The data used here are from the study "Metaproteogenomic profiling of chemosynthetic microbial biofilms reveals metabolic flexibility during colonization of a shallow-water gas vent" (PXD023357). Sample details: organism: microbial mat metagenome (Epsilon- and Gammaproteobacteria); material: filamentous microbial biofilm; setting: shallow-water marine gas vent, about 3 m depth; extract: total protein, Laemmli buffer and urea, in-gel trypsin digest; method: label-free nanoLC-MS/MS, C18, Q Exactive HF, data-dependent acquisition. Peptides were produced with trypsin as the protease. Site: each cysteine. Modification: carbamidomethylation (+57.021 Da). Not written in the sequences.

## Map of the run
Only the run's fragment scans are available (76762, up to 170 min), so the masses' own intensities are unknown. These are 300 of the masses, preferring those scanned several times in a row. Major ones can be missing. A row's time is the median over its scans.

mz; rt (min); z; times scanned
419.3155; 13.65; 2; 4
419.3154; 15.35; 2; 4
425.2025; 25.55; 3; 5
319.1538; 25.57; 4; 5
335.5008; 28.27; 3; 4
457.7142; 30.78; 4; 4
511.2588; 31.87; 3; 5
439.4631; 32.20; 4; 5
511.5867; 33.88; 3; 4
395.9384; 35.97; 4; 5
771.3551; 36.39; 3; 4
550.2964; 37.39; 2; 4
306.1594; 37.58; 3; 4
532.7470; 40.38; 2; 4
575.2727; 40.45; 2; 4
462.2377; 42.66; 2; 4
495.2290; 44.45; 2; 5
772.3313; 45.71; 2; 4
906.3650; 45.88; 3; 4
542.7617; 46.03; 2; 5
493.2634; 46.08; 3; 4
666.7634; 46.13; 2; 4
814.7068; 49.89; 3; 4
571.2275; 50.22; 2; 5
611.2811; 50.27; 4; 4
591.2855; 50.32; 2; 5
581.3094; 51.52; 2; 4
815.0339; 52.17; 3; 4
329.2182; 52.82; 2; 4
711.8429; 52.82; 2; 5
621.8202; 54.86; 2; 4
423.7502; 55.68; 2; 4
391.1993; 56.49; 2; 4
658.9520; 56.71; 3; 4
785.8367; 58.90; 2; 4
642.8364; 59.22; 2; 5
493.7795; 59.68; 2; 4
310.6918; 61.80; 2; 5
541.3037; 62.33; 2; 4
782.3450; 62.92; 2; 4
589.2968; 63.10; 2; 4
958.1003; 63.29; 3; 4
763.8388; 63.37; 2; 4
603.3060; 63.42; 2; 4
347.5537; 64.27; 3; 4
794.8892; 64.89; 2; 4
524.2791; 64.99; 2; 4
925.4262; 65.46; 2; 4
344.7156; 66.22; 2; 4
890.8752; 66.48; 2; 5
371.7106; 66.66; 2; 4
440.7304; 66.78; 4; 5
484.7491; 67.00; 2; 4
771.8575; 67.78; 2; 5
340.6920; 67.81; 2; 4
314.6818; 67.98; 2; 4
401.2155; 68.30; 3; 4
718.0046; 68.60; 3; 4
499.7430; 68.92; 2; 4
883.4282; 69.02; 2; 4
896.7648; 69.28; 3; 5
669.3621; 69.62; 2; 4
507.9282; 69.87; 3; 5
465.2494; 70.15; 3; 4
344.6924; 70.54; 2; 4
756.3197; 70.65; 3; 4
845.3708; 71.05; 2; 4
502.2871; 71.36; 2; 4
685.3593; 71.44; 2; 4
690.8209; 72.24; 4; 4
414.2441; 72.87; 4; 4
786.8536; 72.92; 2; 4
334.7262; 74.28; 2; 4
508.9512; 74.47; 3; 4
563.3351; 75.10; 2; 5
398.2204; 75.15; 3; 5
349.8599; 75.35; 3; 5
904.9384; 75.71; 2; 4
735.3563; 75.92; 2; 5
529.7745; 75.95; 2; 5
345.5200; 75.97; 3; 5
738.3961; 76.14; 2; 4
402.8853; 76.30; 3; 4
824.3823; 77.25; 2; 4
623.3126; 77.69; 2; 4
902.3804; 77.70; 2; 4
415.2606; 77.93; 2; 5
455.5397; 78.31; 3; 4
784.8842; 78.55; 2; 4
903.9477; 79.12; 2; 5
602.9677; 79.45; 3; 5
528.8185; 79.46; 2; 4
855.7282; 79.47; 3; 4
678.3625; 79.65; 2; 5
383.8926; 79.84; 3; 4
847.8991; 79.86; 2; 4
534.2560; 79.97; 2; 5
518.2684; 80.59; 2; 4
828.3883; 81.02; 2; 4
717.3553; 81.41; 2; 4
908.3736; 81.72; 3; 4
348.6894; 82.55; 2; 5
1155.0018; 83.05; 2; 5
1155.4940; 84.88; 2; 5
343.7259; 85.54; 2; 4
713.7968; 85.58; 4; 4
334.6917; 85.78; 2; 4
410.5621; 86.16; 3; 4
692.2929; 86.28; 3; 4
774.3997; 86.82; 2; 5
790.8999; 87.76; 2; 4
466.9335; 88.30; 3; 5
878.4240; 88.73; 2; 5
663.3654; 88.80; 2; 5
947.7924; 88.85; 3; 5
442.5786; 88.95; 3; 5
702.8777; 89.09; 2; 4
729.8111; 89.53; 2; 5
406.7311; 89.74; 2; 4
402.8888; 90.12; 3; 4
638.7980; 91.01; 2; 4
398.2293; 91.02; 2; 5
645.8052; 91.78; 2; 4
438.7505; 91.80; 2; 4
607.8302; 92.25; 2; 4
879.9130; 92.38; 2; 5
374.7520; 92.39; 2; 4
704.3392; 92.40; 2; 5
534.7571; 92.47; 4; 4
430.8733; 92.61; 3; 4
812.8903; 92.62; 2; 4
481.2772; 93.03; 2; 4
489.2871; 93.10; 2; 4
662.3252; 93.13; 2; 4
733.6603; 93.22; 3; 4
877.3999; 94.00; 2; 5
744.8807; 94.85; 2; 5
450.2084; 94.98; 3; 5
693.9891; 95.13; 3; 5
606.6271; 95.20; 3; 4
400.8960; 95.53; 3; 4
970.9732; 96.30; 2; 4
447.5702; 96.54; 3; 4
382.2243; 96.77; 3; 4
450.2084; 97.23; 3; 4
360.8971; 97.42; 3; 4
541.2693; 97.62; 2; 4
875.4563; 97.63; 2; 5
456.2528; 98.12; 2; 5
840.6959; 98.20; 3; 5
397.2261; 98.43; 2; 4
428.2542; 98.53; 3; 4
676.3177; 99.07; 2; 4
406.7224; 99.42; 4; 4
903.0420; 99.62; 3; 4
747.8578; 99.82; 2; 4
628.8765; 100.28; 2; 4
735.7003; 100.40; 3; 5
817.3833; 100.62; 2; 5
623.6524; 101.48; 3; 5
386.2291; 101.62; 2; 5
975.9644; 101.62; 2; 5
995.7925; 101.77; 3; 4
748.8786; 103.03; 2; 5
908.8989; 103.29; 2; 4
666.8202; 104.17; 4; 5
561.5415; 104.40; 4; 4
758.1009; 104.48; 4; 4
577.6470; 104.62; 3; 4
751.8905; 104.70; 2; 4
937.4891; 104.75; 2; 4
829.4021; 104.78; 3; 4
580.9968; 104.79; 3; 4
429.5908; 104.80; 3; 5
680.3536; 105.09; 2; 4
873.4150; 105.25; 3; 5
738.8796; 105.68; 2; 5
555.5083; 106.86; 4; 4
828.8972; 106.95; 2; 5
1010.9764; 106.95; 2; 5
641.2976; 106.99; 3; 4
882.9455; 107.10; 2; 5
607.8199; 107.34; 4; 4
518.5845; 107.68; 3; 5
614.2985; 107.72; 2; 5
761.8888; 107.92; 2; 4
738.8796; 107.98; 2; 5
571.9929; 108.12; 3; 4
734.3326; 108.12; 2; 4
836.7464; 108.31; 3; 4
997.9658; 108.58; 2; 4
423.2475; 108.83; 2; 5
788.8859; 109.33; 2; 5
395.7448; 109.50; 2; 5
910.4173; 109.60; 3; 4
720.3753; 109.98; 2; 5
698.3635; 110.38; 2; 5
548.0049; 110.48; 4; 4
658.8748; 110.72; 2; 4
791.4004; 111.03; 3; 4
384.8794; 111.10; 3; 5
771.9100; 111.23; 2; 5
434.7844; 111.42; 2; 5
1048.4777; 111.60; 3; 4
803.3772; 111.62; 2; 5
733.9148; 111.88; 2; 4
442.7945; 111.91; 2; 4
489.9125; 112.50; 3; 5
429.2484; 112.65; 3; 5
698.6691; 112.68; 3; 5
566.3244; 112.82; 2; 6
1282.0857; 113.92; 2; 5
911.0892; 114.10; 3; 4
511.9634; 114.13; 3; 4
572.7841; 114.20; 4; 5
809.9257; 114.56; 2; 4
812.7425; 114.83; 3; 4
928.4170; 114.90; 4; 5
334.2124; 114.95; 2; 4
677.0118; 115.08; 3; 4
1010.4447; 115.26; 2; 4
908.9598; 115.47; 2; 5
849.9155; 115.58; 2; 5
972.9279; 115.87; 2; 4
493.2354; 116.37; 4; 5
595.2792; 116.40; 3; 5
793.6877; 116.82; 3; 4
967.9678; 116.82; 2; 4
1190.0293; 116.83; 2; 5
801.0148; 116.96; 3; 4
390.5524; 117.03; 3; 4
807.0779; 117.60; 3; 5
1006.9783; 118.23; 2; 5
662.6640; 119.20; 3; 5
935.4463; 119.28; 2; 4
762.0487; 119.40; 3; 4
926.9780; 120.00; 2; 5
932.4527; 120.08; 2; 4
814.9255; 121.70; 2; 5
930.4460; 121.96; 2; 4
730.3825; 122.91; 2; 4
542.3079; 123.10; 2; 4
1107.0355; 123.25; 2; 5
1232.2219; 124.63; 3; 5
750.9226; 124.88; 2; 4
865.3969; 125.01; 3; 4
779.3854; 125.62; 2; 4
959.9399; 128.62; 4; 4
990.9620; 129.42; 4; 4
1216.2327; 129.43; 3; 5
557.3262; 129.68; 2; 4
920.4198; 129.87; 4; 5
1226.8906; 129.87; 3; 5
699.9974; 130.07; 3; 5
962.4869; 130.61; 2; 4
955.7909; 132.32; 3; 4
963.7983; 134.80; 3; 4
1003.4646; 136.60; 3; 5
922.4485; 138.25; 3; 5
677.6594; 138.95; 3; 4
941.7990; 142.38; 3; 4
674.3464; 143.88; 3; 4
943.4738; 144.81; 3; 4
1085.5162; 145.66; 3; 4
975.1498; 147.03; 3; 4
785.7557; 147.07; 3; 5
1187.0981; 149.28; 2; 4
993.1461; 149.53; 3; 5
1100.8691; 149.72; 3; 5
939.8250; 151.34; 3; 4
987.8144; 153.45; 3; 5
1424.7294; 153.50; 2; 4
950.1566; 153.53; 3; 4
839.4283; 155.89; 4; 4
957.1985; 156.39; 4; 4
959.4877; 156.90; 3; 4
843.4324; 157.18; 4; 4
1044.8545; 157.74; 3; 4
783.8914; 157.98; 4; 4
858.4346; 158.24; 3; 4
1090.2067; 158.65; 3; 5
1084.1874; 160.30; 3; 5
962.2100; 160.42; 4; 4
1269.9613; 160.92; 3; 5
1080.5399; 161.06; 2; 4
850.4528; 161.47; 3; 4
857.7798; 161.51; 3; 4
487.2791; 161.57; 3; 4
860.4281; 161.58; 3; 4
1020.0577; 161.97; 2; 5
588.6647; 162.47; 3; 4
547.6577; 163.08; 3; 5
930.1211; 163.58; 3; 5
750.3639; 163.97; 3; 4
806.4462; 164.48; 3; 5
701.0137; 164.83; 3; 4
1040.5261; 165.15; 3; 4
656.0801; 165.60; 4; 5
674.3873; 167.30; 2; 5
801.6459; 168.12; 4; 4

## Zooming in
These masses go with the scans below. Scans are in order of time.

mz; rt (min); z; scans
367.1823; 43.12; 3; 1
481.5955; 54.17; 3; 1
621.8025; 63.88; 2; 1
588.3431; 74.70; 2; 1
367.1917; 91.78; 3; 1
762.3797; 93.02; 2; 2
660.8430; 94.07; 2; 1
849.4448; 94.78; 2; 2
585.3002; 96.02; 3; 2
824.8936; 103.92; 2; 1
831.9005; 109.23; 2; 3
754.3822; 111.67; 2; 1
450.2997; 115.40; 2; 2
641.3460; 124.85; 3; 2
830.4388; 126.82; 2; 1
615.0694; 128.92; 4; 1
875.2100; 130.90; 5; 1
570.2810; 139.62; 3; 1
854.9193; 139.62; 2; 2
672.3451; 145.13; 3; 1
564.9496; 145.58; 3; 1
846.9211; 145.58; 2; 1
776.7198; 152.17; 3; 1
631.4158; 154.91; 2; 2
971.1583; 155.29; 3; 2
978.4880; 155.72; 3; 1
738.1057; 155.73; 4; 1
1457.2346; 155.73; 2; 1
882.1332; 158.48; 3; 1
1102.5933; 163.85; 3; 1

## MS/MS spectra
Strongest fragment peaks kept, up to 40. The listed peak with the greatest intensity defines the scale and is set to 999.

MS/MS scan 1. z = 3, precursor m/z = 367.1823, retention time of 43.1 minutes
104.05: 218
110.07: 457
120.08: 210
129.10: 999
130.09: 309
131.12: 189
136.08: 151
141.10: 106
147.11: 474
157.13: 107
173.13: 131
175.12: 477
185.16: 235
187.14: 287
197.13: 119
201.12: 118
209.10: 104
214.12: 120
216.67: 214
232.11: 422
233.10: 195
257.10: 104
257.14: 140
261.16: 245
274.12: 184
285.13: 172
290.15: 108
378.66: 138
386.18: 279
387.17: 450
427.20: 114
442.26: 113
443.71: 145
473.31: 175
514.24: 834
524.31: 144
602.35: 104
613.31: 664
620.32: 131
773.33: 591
Proposed peptide: GGVICVSHDR
Estimated confidence: 99%
Not ruled out: none close
Annotation:
y1+ +R 175.12
y2+ +D 290.15
y3+ +H 427.20
y4+ +S 514.24
y5+ +V 613.31
y6+ +C 773.33
y6++ 387.17
y7++ +I 443.71
b3+ +GGV 214.12
y6-NH3++ 378.66
imm H 110.07

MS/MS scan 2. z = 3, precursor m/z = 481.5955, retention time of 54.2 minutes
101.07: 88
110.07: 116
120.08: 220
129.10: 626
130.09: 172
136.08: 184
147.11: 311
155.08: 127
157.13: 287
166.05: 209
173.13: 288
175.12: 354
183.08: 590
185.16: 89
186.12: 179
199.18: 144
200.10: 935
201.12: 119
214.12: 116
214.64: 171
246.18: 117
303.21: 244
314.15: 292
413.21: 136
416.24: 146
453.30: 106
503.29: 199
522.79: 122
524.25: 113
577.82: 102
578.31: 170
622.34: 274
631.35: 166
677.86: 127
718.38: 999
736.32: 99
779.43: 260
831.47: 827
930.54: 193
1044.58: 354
Proposed peptide: AQAQNVLSQAEKR
Estimated confidence: 99%
Not ruled out: none close
Annotation:
y1+ +R 175.12
y2+ +K 303.21
y4+ +AE 503.29
y5+ +Q 631.35
y6+ +S 718.38
y7+ +L 831.47
y7++ 416.24
y8+ +V 930.54
y9+ +N 1044.58
y9++ 522.79
y11++ +AQ 622.34
b2+ +AQ 200.10
y10-H2O++ 577.82
y10-NH3++ 578.31
y12-NH3++ 677.86
b2-NH3+ 183.08
LS-CO internal 173.13
NV-CO internal 186.12
LS internal 201.12
NV internal 214.12
AQN internal 314.15
AQNV internal 413.21
imm Q 101.07

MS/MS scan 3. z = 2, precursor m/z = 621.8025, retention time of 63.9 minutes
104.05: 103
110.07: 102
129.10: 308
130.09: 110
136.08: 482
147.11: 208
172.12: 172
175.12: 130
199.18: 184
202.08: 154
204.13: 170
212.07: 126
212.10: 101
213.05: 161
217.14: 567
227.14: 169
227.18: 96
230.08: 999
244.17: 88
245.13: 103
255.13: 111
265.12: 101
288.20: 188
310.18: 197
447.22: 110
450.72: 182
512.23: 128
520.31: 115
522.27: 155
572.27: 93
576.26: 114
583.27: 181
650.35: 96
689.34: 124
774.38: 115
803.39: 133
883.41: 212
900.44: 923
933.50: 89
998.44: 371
Proposed peptide: DNLPNIEQGN[+0.9840]K
Estimated confidence: 80%
Not ruled out: DNLPNIEQ[+0.9840]GNK 15%
Too few site-determining ions to place the modification firmly.
Annotation for the leading candidate:
y1+ +K 147.11
y4+ +QGN[+0.9840] 447.22
y5+ +E 576.26
y6+ +I 689.34
y7+ +N 803.39
y8+ +P 900.44
y8++ 450.72
b2+ +DN 230.08
y1-H2O+ 129.10
y1-NH3+ 130.09
y8-NH3+ 883.41
b2-H2O+ 212.07
b2-NH3+ 213.05
a2+ 202.08
PN internal 212.10

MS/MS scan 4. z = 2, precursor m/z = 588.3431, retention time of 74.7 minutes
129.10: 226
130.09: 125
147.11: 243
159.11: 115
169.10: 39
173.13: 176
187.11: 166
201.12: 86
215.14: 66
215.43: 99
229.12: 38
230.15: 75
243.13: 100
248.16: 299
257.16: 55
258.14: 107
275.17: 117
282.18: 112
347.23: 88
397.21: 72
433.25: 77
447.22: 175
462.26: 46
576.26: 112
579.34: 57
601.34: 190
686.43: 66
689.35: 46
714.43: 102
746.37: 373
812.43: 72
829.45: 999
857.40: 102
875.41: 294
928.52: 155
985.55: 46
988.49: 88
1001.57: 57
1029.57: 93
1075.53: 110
Proposed peptide: RIYPAIDVTK
Estimated confidence: 99%
Not ruled out: none close
Annotation:
y1+ +K 147.11
y2+ +T 248.16
y3+ +V 347.23
y4+ +D 462.26
b3+ +RIY 433.25
b5+ +PA 601.34
b6+ +I 714.43
b7+ +D 829.45
b8+ +V 928.52
b9+ +T 1029.57
y1-H2O+ 129.10
y1-NH3+ 130.09
y2-H2O+ 230.15
y9-H2O+ 1001.57
b7-NH3+ 812.43
a6+ 686.43
parent-H2O++ 579.34
PA internal 169.10
VT-CO internal 173.13
VT internal 201.12
ID internal 229.12
PAI internal 282.18
PAID internal 397.21

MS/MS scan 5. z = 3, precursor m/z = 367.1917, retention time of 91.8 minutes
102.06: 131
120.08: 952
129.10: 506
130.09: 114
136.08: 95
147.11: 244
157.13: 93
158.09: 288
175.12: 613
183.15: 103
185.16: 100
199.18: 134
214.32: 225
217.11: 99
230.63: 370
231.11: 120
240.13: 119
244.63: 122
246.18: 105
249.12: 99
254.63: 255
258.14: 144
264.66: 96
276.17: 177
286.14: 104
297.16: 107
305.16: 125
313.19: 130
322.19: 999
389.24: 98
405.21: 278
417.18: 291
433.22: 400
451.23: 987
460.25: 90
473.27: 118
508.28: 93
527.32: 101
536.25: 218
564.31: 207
Proposed peptide: FKEMIEFR
Estimated confidence: 98%
Not ruled out: none close
Annotation:
y1+ +R 175.12
y2+ +F 322.19
y3+ +E 451.23
y4+ +I 564.31
b2+ +FK 276.17
b3+ +E 405.21
b4+ +M 536.25
y1-NH3+ 158.09
y2-NH3+ 305.16
y3-H2O+ 433.22
y3-H2O++ 217.11
KE-H2O internal 240.13
KE internal 258.14
imm E 102.06
imm F 120.08

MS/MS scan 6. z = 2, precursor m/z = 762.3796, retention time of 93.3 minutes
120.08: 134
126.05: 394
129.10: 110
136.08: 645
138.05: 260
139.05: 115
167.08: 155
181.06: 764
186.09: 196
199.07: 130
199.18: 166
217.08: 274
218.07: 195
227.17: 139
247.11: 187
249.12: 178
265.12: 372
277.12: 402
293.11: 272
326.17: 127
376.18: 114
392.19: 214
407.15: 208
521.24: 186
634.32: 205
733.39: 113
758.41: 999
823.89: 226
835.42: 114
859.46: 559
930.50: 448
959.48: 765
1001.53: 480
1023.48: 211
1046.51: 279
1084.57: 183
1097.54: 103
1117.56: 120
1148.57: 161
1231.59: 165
Proposed peptide: FEVM[+15.9949]AATPTLSNAR
Estimated confidence: 90%
Not ruled out: none close
Annotation:
y7+ 758.41
y8+ +T 859.46
y9+ +A 930.50
y10+ +A 1001.53
y11+ +M[+15.9949] 1148.57
b2+ +FE 277.12
b3+ +V 376.18
y11-CH4SO+ 1084.57
a2+ 249.12
imm F 120.08

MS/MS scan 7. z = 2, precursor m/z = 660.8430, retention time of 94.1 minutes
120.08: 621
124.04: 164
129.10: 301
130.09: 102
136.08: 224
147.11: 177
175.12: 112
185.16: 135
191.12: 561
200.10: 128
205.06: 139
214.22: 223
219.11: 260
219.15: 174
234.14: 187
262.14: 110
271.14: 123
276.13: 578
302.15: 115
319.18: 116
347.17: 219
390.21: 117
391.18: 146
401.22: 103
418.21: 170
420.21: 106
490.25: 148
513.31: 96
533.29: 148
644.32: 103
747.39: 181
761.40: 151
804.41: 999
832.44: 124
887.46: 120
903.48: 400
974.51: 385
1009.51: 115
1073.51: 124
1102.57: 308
Proposed peptide: AFGAAVGGSLVEDK
Estimated confidence: 99%
Not ruled out: none close
Annotation:
y1+ +K 147.11
y2+ +D 262.14
y3+ +E 391.18
y4+ +V 490.25
y7+ +GSL 747.39
y8+ +G 804.41
y9+ +V 903.48
y10+ +A 974.51
y12+ +GA 1102.57
b2+ +AF 219.11
b3+ +G 276.13
b4+ +A 347.17
b5+ +A 418.21
y1-H2O+ 129.10
y1-NH3+ 130.09
a2+ 191.12
a4+ 319.18
a5+ 390.21
GAA internal 200.10
imm F 120.08

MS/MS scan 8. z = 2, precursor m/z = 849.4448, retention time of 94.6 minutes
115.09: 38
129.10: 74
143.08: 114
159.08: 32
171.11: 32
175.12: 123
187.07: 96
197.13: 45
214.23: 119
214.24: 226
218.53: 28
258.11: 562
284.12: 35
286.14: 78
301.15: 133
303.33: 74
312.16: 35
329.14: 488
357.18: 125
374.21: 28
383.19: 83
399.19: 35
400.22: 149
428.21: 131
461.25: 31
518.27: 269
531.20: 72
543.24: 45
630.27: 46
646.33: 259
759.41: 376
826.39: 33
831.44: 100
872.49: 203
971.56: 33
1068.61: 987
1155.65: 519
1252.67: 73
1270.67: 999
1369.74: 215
Proposed peptide: AADAVDSPVILQGSAGAR
Estimated confidence: 99%
Not ruled out: none close
Annotation:
y1+ +R 175.12
y4+ +AGA 374.21
y5+ +S 461.25
y6+ +G 518.27
y7+ +Q 646.33
y8+ +L 759.41
y9+ +I 872.49
y10+ +V 971.56
y11+ +P 1068.61
y12+ +S 1155.65
y13+ +D 1270.67
y14+ +V 1369.74
b2+ +AA 143.08
b3+ +D 258.11
b4+ +A 329.14
b5+ +V 428.21
b6+ +D 543.24
b7+ +S 630.27
b9+ +PV 826.39
y13-H2O+ 1252.67
a2+ 115.09
a4+ 301.15
a5+ 400.22
SA internal 159.08
AV internal 171.11
AD internal 187.07
PV internal 197.13
DAV internal 286.14
ADAV internal 357.18
VDSP internal 399.19

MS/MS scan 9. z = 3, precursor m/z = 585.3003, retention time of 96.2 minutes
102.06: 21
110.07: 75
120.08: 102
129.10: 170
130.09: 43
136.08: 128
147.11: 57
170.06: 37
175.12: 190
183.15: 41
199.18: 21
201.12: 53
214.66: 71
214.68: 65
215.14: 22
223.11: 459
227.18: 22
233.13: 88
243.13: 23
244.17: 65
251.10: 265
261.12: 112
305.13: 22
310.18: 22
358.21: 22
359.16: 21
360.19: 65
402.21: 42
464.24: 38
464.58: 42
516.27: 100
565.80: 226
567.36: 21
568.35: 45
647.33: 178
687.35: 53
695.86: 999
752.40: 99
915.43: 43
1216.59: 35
Proposed peptide: SYIPYVVEQTGRGER
Estimated confidence: 99%
Not ruled out: none close
Annotation:
y1+ +R 175.12
y7++ 402.21
y9++ +VE 516.27
y10++ +V 565.80
y11++ +Y 647.33
y12++ +P 695.86
y12+++ 464.24
y13++ +I 752.40
b2+ +SY 251.10
y8-NH3+ 915.43
y12-NH3++ 687.35
a2+ 223.11
PY-CO internal 233.13
PY internal 261.12
EQT internal 359.16
PYV internal 360.19
imm E 102.06
imm Y 136.08
y12+++ iso1 464.58

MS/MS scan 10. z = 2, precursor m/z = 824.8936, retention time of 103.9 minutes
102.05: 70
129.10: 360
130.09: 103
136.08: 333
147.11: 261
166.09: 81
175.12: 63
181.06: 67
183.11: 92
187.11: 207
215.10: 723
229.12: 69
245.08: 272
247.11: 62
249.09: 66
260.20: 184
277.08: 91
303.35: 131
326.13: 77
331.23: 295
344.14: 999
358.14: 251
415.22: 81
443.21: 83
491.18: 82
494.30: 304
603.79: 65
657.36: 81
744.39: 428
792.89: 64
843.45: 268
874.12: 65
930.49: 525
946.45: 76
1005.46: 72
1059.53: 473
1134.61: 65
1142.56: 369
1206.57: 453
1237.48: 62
Proposed peptide: VDEVM[+15.9949]ESVSYYAIK
Estimated confidence: 99%
Not ruled out: none close
Annotation:
y1+ +K 147.11
y2+ +I 260.20
y3+ +A 331.23
y4+ +Y 494.30
y5+ +Y 657.36
y6+ +S 744.39
y7+ +V 843.45
y8+ +S 930.49
y9+ +E 1059.53
y10+ +M[+15.9949] 1206.57
y10++ 603.79
b2+ +VD 215.10
b3+ +E 344.14
b4+ +V 443.21
y1-H2O+ 129.10
y1-NH3+ 130.09
y10-CH4SO+ 1142.56
b3-H2O+ 326.13
a2+ 187.11
a4+ 415.22
parent-CH4SO++ 792.89
EV internal 229.12
DE internal 245.08
VM[+15.9949] internal 247.11
M[+15.9949]E-CO internal 249.09
M[+15.9949]E internal 277.08
DEVM[+15.9949] internal 491.18
imm E 102.05
imm Y 136.08

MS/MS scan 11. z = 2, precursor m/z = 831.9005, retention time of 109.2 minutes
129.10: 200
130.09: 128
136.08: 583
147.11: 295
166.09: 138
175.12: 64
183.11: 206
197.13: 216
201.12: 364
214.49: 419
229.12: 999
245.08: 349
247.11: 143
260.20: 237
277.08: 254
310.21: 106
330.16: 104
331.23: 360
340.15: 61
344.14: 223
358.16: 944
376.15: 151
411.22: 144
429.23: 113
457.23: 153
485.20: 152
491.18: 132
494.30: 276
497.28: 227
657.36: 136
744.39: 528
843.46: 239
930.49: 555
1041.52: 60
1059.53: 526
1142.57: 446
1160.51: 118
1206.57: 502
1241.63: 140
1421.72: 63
Proposed peptide: unassigned

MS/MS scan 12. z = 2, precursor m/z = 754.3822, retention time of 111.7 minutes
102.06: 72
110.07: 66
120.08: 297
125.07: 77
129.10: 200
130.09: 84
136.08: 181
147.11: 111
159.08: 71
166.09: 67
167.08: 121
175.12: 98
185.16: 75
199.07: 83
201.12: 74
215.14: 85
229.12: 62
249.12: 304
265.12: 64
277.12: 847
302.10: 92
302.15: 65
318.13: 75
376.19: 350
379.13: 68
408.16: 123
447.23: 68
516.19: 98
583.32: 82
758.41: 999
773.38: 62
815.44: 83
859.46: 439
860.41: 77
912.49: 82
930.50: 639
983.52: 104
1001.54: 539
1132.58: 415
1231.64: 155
Against scan 6, this peptide measures about 15.99 Da lighter. The peaks in common include that scan's b2+, b3+, y7+, y8+, y9+ and y10+. Shifted by that mass: scan 6's y11+ to 1132.58.
Proposed peptide: FEVMAATPTLSNAR
Estimated confidence: 99%
Not ruled out: none close
Annotation:
y1+ +R 175.12
y4+ +SNA 447.23
y7+ +PTL 758.41
y8+ +T 859.46
y9+ +A 930.50
y10+ +A 1001.54
y11+ +M 1132.58
y12+ +V 1231.64
b2+ +FE 277.12
b3+ +V 376.19
y9-H2O+ 912.49
y10-H2O+ 983.52
a2+ 249.12
LS internal 201.12
TL internal 215.14
EV internal 229.12
VMA internal 302.15
imm E 102.06
imm F 120.08

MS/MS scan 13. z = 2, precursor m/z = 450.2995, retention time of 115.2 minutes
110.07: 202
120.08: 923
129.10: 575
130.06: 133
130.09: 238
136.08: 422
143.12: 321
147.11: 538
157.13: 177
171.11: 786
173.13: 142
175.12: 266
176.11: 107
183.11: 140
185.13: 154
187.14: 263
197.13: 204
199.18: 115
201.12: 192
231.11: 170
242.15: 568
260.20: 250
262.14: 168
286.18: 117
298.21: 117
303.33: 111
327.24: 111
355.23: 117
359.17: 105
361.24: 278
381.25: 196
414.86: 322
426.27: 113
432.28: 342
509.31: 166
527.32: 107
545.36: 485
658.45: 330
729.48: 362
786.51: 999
Proposed peptide: LGALLATIK
Estimated confidence: 75%
Not ruled out: LGALLATLK 25%
The I/L forms fit the peaks equally well.
Annotation for the leading candidate:
y1+ +K 147.11
y2+ +I 260.20
y3+ +T 361.24
y4+ +A 432.28
y5+ +L 545.36
y6+ +L 658.45
y7+ +A 729.48
y8+ +G 786.51
b2+ +LG 171.11
b3+ +A 242.15
b4+ +L 355.23
y1-H2O+ 129.10
y1-NH3+ 130.09
a2+ 143.12
a4+ 327.24
AL-CO internal 157.13
AL internal 185.13
LAT internal 286.18
ALL internal 298.21

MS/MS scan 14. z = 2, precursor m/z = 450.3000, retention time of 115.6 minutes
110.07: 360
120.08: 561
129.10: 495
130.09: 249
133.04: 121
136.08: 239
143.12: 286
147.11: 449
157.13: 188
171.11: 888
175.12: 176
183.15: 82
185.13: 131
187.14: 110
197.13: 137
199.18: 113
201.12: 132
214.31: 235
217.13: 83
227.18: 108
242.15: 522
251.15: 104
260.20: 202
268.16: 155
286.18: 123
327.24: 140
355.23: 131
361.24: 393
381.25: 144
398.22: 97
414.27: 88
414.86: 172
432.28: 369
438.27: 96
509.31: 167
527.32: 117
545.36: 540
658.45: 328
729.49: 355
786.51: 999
Proposed peptide: LGALLATIK
Estimated confidence: 75%
Not ruled out: LGALLATLK 25%
The I/L forms fit the peaks equally well.
Annotation for the leading candidate:
y1+ +K 147.11
y2+ +I 260.20
y3+ +T 361.24
y4+ +A 432.28
y5+ +L 545.36
y6+ +L 658.45
y7+ +A 729.49
y8+ +G 786.51
b2+ +LG 171.11
b3+ +A 242.15
b4+ +L 355.23
y1-H2O+ 129.10
y1-NH3+ 130.09
y4-H2O+ 414.27
a2+ 143.12
a4+ 327.24
AL-CO internal 157.13
AL internal 185.13
LL-CO internal 199.18
LL internal 227.18
LAT-H2O internal 268.16
LAT internal 286.18

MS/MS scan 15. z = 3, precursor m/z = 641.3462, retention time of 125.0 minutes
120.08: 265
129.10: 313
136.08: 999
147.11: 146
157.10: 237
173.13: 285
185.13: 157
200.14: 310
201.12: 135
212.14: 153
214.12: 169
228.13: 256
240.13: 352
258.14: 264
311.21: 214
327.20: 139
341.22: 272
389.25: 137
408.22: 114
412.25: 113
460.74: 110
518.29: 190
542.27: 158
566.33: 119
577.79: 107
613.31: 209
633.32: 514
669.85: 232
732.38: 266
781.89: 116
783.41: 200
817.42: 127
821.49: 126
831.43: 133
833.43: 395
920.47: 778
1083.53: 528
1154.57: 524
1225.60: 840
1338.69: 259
Proposed peptide: LSGGVAVIQVGAQTETELK with a sodium ion in place of a proton (+21.982 Da) (unlocalised)
Estimated confidence: 40%
Not ruled out: none close
Annotation:
y1+ +K 147.11
y11+ 1225.60
y11++ 613.31
y12+ +I 1338.69
y12++ 669.85
b2+ +LS 201.12
b3+ +G 258.14
y1-H2O+ 129.10
b3-H2O+ 240.13
b7-H2O+ 566.33
a2+ 173.13
GGV internal 214.12
GVA internal 228.13
GVAV internal 327.20
VIQ internal 341.22
AVIQ internal 412.25

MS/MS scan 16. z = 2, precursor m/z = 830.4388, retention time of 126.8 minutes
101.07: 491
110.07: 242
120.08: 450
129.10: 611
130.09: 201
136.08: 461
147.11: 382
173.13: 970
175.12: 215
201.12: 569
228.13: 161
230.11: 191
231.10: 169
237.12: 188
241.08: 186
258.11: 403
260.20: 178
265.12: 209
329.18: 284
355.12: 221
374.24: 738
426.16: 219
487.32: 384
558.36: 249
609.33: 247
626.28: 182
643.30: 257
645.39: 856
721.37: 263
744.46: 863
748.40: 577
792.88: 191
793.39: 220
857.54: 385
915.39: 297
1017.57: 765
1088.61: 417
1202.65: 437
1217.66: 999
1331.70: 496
Proposed peptide: SLQENACIVSAINLK
Estimated confidence: 99%
Not ruled out: none close
Annotation:
y1+ +K 147.11
y2+ +L 260.20
y3+ +N 374.24
y4+ +I 487.32
y5+ +A 558.36
y6+ +S 645.39
y7+ +V 744.46
y8+ +I 857.54
y9+ +C 1017.57
y10+ +A 1088.61
y11+ +N 1202.65
y12+ +E 1331.70
b2+ +SL 201.12
b3+ +Q 329.18
b6+ +ENA 643.30
y1-H2O+ 129.10
y1-NH3+ 130.09
y13-H2O++ 721.37
b6-NH3+ 626.28
a2+ 173.13
IN internal 228.13
QE-CO internal 230.11
QE internal 258.11
imm Q 101.07

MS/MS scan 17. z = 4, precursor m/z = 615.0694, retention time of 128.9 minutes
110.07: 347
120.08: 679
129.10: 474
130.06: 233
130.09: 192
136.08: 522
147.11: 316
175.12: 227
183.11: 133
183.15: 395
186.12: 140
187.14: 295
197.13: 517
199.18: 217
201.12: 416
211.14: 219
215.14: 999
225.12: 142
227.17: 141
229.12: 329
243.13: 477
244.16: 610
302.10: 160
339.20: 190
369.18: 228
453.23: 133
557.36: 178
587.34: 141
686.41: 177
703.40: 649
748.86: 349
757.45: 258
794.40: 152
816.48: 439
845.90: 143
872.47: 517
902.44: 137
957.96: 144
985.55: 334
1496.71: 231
Proposed peptide: ITTPLQIGHPLEYYEDHFRK
Estimated confidence: 90%
Not ruled out: none close
Annotation:
y1+ +K 147.11
y4+ +HFR 587.34
y11+ 1496.71
y11++ 748.86
y13++ +GH 845.90
y14++ +I 902.44
b2+ +IT 215.14
y1-H2O+ 129.10
y1-NH3+ 130.09
y15-NH3++ 957.96
b2-H2O+ 197.13
a2+ 187.14
PLQ internal 339.20
imm H 110.07
imm F 120.08
imm Y 136.08

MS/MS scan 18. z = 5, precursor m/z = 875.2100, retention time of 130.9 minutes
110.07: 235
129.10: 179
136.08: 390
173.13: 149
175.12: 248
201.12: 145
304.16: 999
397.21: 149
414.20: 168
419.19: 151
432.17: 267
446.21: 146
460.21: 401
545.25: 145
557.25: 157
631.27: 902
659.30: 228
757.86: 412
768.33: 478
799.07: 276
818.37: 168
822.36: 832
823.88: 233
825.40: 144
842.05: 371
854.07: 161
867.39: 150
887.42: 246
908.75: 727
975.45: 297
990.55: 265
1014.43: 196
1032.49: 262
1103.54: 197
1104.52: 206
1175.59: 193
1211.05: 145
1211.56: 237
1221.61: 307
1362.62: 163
Proposed peptide: MYHINYPLADGSGNITVATTRPETYFGDTAVM[+15.9949]VHPDDER isolated at M+2
Estimated confidence: 98%
Not ruled out: none close
Annotation:
y1+ +R 175.12
y2+ +E 304.16
y3+ +D 419.19
y5+ +PD 631.27
y6+ +H 768.33
y7+ +V 867.39
y8+ +M[+15.9949] 1014.43
y9++ +V 557.25
y21+++ 818.37
y22+++ +A 842.05
y24+++ +TV 908.75
b3+ +MYH 432.17
b4+ +I 545.25
b5+ +N 659.30
b6+ +Y 822.36
b7++ +P 460.21
b8+ +L 1032.49
b9+ +A 1103.54
b12+ +DGS 1362.62
b15++ +GNI 823.88
TV-CO internal 173.13
TV internal 201.12
PLAD internal 397.21
imm H 110.07
imm Y 136.08

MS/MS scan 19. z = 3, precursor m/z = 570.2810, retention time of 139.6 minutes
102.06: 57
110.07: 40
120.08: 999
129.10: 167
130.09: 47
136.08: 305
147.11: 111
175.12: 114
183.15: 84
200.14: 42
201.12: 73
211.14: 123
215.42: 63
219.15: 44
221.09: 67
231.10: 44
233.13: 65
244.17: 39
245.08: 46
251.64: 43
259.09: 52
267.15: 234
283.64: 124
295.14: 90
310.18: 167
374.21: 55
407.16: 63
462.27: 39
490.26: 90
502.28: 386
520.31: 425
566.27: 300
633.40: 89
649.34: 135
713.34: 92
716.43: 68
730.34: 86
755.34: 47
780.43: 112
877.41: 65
Proposed peptide: FFYGADEVM[+15.9949]IPLYK
Estimated confidence: 90%
Not ruled out: none close
Annotation:
y1+ +K 147.11
y2+ +Y 310.18
y4+ +PL 520.31
y5+ +I 633.40
y6+ +M[+15.9949] 780.43
b2+ +FF 295.14
y1-H2O+ 129.10
y1-NH3+ 130.09
y6-CH4SO+ 716.43
a2+ 267.15
IP-CO internal 183.15
IP internal 211.14
YG internal 221.09
DE internal 245.08
PLY internal 374.21
YGAD internal 407.16
imm E 102.06
imm F 120.08
imm Y 136.08

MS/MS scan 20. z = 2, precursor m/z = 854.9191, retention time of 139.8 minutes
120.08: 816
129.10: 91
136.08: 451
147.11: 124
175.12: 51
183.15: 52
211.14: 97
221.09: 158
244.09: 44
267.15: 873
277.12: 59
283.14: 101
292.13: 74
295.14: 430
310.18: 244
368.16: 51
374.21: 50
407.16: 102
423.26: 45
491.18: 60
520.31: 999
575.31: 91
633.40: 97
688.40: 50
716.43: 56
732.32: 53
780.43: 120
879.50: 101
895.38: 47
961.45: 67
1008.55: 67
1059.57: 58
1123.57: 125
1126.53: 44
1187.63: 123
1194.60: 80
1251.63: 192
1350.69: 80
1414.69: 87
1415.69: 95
The same neutral mass as scan 19, in a different charge state and at about the same time. The peaks in common include scan 19's b2+, y1+, y2+, y4+, y5+ and y6+.
Proposed peptide: FFYGADEVM[+15.9949]IPLYK
Estimated confidence: 99%
Not ruled out: none close
Annotation:
y1+ +K 147.11
y2+ +Y 310.18
y3+ +L 423.26
y4+ +P 520.31
y5+ +I 633.40
y6+ +M[+15.9949] 780.43
y7+ +V 879.50
y8+ +E 1008.55
y9+ +D 1123.57
y10+ +A 1194.60
y11+ +G 1251.63
y12+ +Y 1414.69
b2+ +FF 295.14
y1-H2O+ 129.10
y6-CH4SO+ 716.43
y9-CH4SO+ 1059.57
y11-CH4SO+ 1187.63
y12-CH4SO+ 1350.69
a2+ 267.15
IP-CO internal 183.15
IP internal 211.14
YG internal 221.09
GAD internal 244.09
YGA internal 292.13
FYG internal 368.16
PLY internal 374.21
YGAD internal 407.16
DEVM[+15.9949] internal 491.18
imm F 120.08
imm Y 136.08
y12+ iso1 1415.69

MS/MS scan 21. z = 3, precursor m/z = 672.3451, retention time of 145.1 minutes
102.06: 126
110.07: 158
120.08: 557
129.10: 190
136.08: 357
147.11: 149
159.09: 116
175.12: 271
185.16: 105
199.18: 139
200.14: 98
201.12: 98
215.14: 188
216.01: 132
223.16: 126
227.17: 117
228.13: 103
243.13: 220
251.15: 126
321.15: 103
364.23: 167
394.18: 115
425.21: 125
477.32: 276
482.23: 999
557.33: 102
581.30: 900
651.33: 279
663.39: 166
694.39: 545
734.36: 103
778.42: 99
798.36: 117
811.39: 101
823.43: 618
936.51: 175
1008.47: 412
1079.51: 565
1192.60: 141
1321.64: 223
Proposed peptide: HIILWDDDALEIVGSYR
Estimated confidence: 99%
Not ruled out: none close
Annotation:
y1+ +R 175.12
y3+ +SY 425.21
y4+ +G 482.23
y5+ +V 581.30
y6+ +I 694.39
y7+ +E 823.43
y8+ +L 936.51
b2+ +HI 251.15
b3+ +I 364.23
b4+ +L 477.32
b5+ +W 663.39
b6+ +D 778.42
b8+ +DD 1008.47
b9+ +A 1079.51
b10+ +L 1192.60
b11+ +E 1321.64
y2-NH3+ 321.15
a2+ 223.16
II-CO internal 199.18
LE-CO internal 215.14
II internal 227.17
LE internal 243.13
imm E 102.06
imm H 110.07
imm Y 136.08
imm W 159.09

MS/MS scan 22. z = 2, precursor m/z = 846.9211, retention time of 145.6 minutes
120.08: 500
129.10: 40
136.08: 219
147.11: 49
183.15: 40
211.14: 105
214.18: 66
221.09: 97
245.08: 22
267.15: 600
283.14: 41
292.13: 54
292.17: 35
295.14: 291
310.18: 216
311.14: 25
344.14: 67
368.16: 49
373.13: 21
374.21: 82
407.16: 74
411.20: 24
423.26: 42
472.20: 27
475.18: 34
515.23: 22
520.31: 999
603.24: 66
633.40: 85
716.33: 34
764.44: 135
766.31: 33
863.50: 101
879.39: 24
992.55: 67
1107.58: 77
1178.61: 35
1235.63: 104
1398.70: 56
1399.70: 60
Compared with scan 19, this peptide measures about 15.99 Da lighter. Shared peaks include that scan's b2+, y1+, y2+, y4+ and y5+. Shifted by that mass: scan 19's y6+ to 764.44.
Proposed peptide: FFYGADEVMIPLYK
Estimated confidence: 99%
Not ruled out: none close
Annotation:
y1+ +K 147.11
y2+ +Y 310.18
y3+ +L 423.26
y4+ +P 520.31
y5+ +I 633.40
y6+ +M 764.44
y7+ +V 863.50
y8+ +E 992.55
y9+ +D 1107.58
y10+ +A 1178.61
y11+ +G 1235.63
y12+ +Y 1398.70
b2+ +FF 295.14
b4+ +YG 515.23
y1-H2O+ 129.10
y2-H2O+ 292.17
a2+ 267.15
IP-CO internal 183.15
IP internal 211.14
YG internal 221.09
DE internal 245.08
FY-CO internal 283.14
YGA internal 292.13
FY internal 311.14
DEV internal 344.14
FYG internal 368.16
GADE internal 373.13
PLY internal 374.21
YGAD internal 407.16
DEVM internal 475.18
imm F 120.08
imm Y 136.08
y12+ iso1 1399.70

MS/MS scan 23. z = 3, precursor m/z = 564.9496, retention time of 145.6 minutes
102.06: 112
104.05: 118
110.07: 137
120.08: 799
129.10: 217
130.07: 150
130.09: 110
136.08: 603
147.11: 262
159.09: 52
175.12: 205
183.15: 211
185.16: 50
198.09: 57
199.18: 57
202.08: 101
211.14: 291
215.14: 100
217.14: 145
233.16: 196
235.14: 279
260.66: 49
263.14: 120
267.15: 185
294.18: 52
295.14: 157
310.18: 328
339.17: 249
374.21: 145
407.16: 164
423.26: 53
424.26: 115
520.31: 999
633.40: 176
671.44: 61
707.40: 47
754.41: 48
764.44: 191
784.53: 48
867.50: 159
The same neutral mass as scan 22, in a different charge state and at about the same time. Recurring here: that scan's b2+, y1+, y2+, y3+, y4+, y5+ and y6+.
Proposed peptide: FFYGADEVMIPLYK
Estimated confidence: 99%
Not ruled out: none close
Annotation:
y1+ +K 147.11
y2+ +Y 310.18
y3+ +L 423.26
y4+ +P 520.31
y4++ 260.66
y5+ +I 633.40
y6+ +M 764.44
b2+ +FF 295.14
y1-H2O+ 129.10
y1-NH3+ 130.09
y6-NH3++ 374.21
a2+ 267.15
IP-CO internal 183.15
IP internal 211.14
YGAD internal 407.16
imm E 102.06
imm M 104.05
imm F 120.08
imm Y 136.08

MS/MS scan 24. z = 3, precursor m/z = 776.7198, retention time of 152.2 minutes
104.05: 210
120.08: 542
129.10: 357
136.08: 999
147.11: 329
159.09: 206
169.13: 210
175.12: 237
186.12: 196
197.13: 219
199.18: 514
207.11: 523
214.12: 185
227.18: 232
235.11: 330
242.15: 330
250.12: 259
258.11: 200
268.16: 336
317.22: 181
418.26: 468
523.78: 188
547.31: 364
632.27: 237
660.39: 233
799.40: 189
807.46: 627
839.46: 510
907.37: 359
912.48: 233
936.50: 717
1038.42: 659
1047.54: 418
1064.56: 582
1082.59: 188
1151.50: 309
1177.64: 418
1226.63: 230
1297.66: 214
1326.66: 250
Proposed peptide: NYEKDAEGMILQEFIETGLK
Estimated confidence: 99%
Not ruled out: none close
Annotation:
y1+ +K 147.11
y3+ +GL 317.22
y4+ +T 418.26
y5+ +E 547.31
y6+ +I 660.39
y7+ +F 807.46
y8+ +E 936.50
y9+ +Q 1064.56
y10+ +L 1177.64
b8+ 907.37
b9+ +M 1038.42
b10+ +I 1151.50
y1-H2O+ 129.10
y9-NH3+ 1047.54
y9-H2O++ 523.78
b5-H2O+ 632.27
a2+ 250.12
IL-CO internal 199.18
IL internal 227.18
LQ internal 242.15
QE internal 258.11
imm M 104.05
imm F 120.08
imm Y 136.08

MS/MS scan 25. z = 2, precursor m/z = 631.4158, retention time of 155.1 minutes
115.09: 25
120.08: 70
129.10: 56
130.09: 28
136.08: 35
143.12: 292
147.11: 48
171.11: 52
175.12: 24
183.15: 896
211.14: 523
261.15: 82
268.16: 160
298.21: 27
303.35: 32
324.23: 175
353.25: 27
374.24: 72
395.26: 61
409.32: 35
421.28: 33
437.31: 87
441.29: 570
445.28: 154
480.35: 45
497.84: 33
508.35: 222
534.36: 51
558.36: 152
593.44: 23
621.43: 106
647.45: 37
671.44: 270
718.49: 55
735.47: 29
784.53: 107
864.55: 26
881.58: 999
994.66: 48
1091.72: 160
Proposed peptide: GIPLPLLIAINK
Estimated confidence: 99%
Not ruled out: none close
Annotation:
y1+ +K 147.11
y2+ +N 261.15
y3+ +I 374.24
y4+ +A 445.28
y5+ +I 558.36
y6+ +L 671.44
y7+ +L 784.53
y8+ +P 881.58
y8++ 441.29
y9+ +L 994.66
y9++ 497.84
y10+ +P 1091.72
b2+ +GI 171.11
b3+ +P 268.16
y1-H2O+ 129.10
y1-NH3+ 130.09
y8-NH3+ 864.55
a2+ 143.12
IP-CO internal 183.15
IP internal 211.14
LIA internal 298.21
IPL internal 324.23
IPLP internal 421.28
LPLL internal 437.31
PLLIA internal 508.35
PLPLL internal 534.36
PLLIAI internal 621.43
PLPLLI internal 647.45

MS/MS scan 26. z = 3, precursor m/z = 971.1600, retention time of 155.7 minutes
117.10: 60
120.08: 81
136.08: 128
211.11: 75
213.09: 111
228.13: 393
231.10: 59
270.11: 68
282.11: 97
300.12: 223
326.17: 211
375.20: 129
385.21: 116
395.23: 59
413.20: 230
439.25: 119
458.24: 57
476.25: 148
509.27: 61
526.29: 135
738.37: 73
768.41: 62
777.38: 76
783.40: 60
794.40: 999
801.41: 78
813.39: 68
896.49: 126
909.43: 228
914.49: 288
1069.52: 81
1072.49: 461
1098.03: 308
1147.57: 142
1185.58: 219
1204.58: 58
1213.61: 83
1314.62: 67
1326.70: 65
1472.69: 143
Proposed peptide: VQFTPDLLPSDIIGTEIYDPSTNTFK
Estimated confidence: 99%
Not ruled out: none close
Annotation:
y3+ +TFK 395.23
y4+ +N 509.27
y7+ +PST 794.40
y8+ +D 909.43
y9+ +Y 1072.49
y10+ +I 1185.58
y11+ +E 1314.62
y13+ +GT 1472.69
b2+ +VQ 228.13
b3+ +F 375.20
b4+ +T 476.25
b7+ +PDL 801.41
b8+ +L 914.49
b11+ +PSD 1213.61
b12+ +I 1326.70
y7-NH3+ 777.38
b2-NH3+ 211.11
b4-H2O+ 458.24
b7-H2O+ 783.40
b8-H2O+ 896.49
PD internal 213.09
TE internal 231.10
PSD-H2O internal 282.11
PSD internal 300.12
PDL internal 326.17
LPSD internal 413.20
PDLL internal 439.25
PSDII internal 526.29
imm F 120.08
imm Y 136.08

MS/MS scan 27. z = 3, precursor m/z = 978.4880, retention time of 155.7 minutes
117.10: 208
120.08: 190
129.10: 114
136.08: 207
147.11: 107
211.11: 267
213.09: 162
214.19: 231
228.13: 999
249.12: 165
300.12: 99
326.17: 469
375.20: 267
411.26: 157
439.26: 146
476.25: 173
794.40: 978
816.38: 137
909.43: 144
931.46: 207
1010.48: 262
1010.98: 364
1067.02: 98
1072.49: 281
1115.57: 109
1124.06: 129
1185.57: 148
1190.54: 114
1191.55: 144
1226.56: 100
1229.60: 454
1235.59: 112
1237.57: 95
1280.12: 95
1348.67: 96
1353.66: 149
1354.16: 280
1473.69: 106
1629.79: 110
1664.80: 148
Proposed peptide: VQFTPDLLPSDIIGTEIYDPSTNTFK + a sodium ion in place of a proton (+21.982 Da) (site open)
Estimated confidence: 40%
Not ruled out: none close
Annotation:
y1+ +K 147.11
y7+ 794.40
y8+ +D 909.43
y9+ +Y 1072.49
y10+ +I 1185.57
y18++ 1010.48
y19++ +L 1067.02
y22++ +PDL 1229.60
y23++ +T 1280.12
y24++ +F 1353.66
b2+ +VQ 228.13
b3+ +F 375.20
b4+ +T 476.25
b11+ 1235.59
b12+ +I 1348.67
y1-H2O+ 129.10
b2-NH3+ 211.11
PD internal 213.09
FT internal 249.12
DPS internal 300.12
PDL internal 326.17
LLPS internal 411.26
PDLL internal 439.26
imm F 120.08
imm Y 136.08
y18++ iso1 1010.98
y24++ iso1 1354.16

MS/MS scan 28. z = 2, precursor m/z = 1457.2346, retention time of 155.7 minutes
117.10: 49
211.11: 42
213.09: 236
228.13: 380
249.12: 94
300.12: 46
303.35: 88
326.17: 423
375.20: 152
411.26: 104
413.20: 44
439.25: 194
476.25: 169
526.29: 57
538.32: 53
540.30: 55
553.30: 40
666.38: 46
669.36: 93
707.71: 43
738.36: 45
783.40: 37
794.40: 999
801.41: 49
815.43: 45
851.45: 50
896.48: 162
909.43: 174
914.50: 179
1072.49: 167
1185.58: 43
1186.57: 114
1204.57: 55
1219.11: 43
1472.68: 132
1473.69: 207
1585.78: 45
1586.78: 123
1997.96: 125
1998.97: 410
Proposed peptide: VQFTPDLLPSDIIGTEIYDPSTNTFK isolated at M+2
Estimated confidence: 90%
Not ruled out: none close
Annotation:
y7+ 794.40
y8+ +D 909.43
y9+ +Y 1072.49
y10+ +I 1185.58
y13+ +GTE 1472.68
y14+ +I 1585.78
y18+ 1997.96
b2+ +VQ 228.13
b3+ +F 375.20
b4+ +T 476.25
b7+ +PDL 801.41
b8+ +L 914.50
b2-NH3+ 211.11
b7-H2O+ 783.40
b8-H2O+ 896.48
PD internal 213.09
FT internal 249.12
PSD internal 300.12
PDL internal 326.17
LLPS internal 411.26
LPSD internal 413.20
PDLL internal 439.25
PSDII internal 526.29
y13+ iso1 1473.69
y14+ iso1 1586.78
y18+ iso1 1998.97

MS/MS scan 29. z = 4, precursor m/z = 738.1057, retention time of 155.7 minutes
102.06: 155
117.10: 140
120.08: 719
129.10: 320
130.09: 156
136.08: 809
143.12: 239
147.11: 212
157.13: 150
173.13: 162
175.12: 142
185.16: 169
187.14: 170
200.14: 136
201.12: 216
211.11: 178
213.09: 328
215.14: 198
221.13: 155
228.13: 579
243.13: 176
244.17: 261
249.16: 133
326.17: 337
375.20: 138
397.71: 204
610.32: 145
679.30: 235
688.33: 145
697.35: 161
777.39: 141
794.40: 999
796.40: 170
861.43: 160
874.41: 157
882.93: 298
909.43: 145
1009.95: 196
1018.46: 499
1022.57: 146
Proposed peptide: VQFTPDLLPSDIIGTEIYDPSTNTFK with a calcium ion in place of two protons (+37.947 Da) (unlocalised)
Estimated confidence: 40%
Not ruled out: none close
Annotation:
y1+ +K 147.11
y5+ 610.32
y6+ +S 697.35
y7+ +P 794.40
y7++ 397.71
y8+ +D 909.43
y18++ 1018.46
b2+ +VQ 228.13
b3+ +F 375.20
b6+ +TPD 688.33
y1-H2O+ 129.10
y1-NH3+ 130.09
y18-NH3++ 1009.95
b2-NH3+ 211.11
a2+ 200.14
PD internal 213.09
EI-CO internal 215.14
EI internal 243.13
PDL internal 326.17
imm E 102.06
imm F 120.08
imm Y 136.08

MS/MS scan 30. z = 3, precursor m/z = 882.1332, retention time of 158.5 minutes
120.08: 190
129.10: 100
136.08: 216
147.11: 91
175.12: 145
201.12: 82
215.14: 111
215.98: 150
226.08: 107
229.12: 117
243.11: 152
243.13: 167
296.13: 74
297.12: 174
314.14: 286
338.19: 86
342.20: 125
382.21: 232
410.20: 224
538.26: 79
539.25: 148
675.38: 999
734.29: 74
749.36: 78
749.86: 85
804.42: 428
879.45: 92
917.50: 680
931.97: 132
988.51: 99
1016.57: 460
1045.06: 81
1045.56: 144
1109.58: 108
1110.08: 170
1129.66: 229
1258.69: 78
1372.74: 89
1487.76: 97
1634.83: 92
Proposed peptide: QNAIELLDLFDNEIVLEPSSTKR
Estimated confidence: 99%
Not ruled out: none close
Annotation:
y1+ +R 175.12
y6+ 675.38
y6++ 338.19
y7+ +E 804.42
y8+ +L 917.50
y9+ +V 1016.57
y10+ +I 1129.66
y11+ +E 1258.69
y12+ +N 1372.74
y13+ +D 1487.76
y14+ +F 1634.83
y16++ +DL 931.97
y17++ +L 988.51
y18++ +L 1045.06
y19++ +E 1109.58
b2+ +QN 243.11
b3+ +A 314.14
b2-NH3+ 226.08
b3-H2O+ 296.13
b3-NH3+ 297.12
b4-NH3+ 410.20
b5-H2O+ 538.26
b5-NH3+ 539.25
b8-H2O+ 879.45
LD-CO internal 201.12
IE-CO internal 215.14
LD internal 229.12
IE internal 243.13
LLD internal 342.20
imm F 120.08
y18++ iso1 1045.56
y19++ iso1 1110.08

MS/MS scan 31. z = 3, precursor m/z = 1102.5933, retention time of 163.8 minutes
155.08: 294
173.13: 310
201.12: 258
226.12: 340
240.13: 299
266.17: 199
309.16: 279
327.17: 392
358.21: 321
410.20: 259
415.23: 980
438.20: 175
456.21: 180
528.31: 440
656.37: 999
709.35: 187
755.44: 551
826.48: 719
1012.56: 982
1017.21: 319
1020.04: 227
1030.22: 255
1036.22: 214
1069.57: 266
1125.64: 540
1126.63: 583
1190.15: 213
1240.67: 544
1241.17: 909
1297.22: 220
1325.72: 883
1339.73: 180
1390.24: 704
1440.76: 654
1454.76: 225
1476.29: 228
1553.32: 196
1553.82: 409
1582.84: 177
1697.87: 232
Proposed peptide: none found

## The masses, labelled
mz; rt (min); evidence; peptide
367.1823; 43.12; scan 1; GGVICVSHDR
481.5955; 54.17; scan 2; AQAQNVLSQAEKR
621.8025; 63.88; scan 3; DNLPNIEQGN[+0.9840]K (site uncertain)
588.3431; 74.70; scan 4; RIYPAIDVTK
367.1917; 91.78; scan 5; FKEMIEFR
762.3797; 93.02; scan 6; FEVM[+15.9949]AATPTLSNAR
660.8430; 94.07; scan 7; AFGAAVGGSLVEDK
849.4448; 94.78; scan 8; AADAVDSPVILQGSAGAR
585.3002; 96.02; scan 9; SYIPYVVEQTGRGER
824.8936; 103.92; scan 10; VDEVM[+15.9949]ESVSYYAIK
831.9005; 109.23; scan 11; unlabelled
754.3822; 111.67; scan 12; FEVMAATPTLSNAR
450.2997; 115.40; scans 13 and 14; LGALLATIK (I or L uncertain)
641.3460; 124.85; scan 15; LSGGVAVIQVGAQTETELK with a sodium ion in place of a proton (+21.982 Da); the site is not settled (only a guess)
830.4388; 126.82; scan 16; SLQENACIVSAINLK
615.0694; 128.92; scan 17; ITTPLQIGHPLEYYEDHFRK
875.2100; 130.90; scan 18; MYHINYPLADGSGNITVATTRPETYFGDTAVM[+15.9949]VHPDDER isolated at M+2
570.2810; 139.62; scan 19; FFYGADEVM[+15.9949]IPLYK
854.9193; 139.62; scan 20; FFYGADEVM[+15.9949]IPLYK
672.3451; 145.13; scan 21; HIILWDDDALEIVGSYR
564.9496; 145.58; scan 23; FFYGADEVMIPLYK
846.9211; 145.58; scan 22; FFYGADEVMIPLYK
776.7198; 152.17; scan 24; NYEKDAEGMILQEFIETGLK
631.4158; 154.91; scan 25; GIPLPLLIAINK
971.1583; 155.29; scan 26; VQFTPDLLPSDIIGTEIYDPSTNTFK
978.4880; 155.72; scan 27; VQFTPDLLPSDIIGTEIYDPSTNTFK with a sodium ion in place of a proton (+21.982 Da); the site is not settled (only a guess)
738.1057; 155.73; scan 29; VQFTPDLLPSDIIGTEIYDPSTNTFK + a calcium ion in place of two protons (+37.947 Da) (site open) (only a guess)
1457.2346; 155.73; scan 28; VQFTPDLLPSDIIGTEIYDPSTNTFK isolated at M+2
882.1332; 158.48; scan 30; QNAIELLDLFDNEIVLEPSSTKR
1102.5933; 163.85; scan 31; unlabelled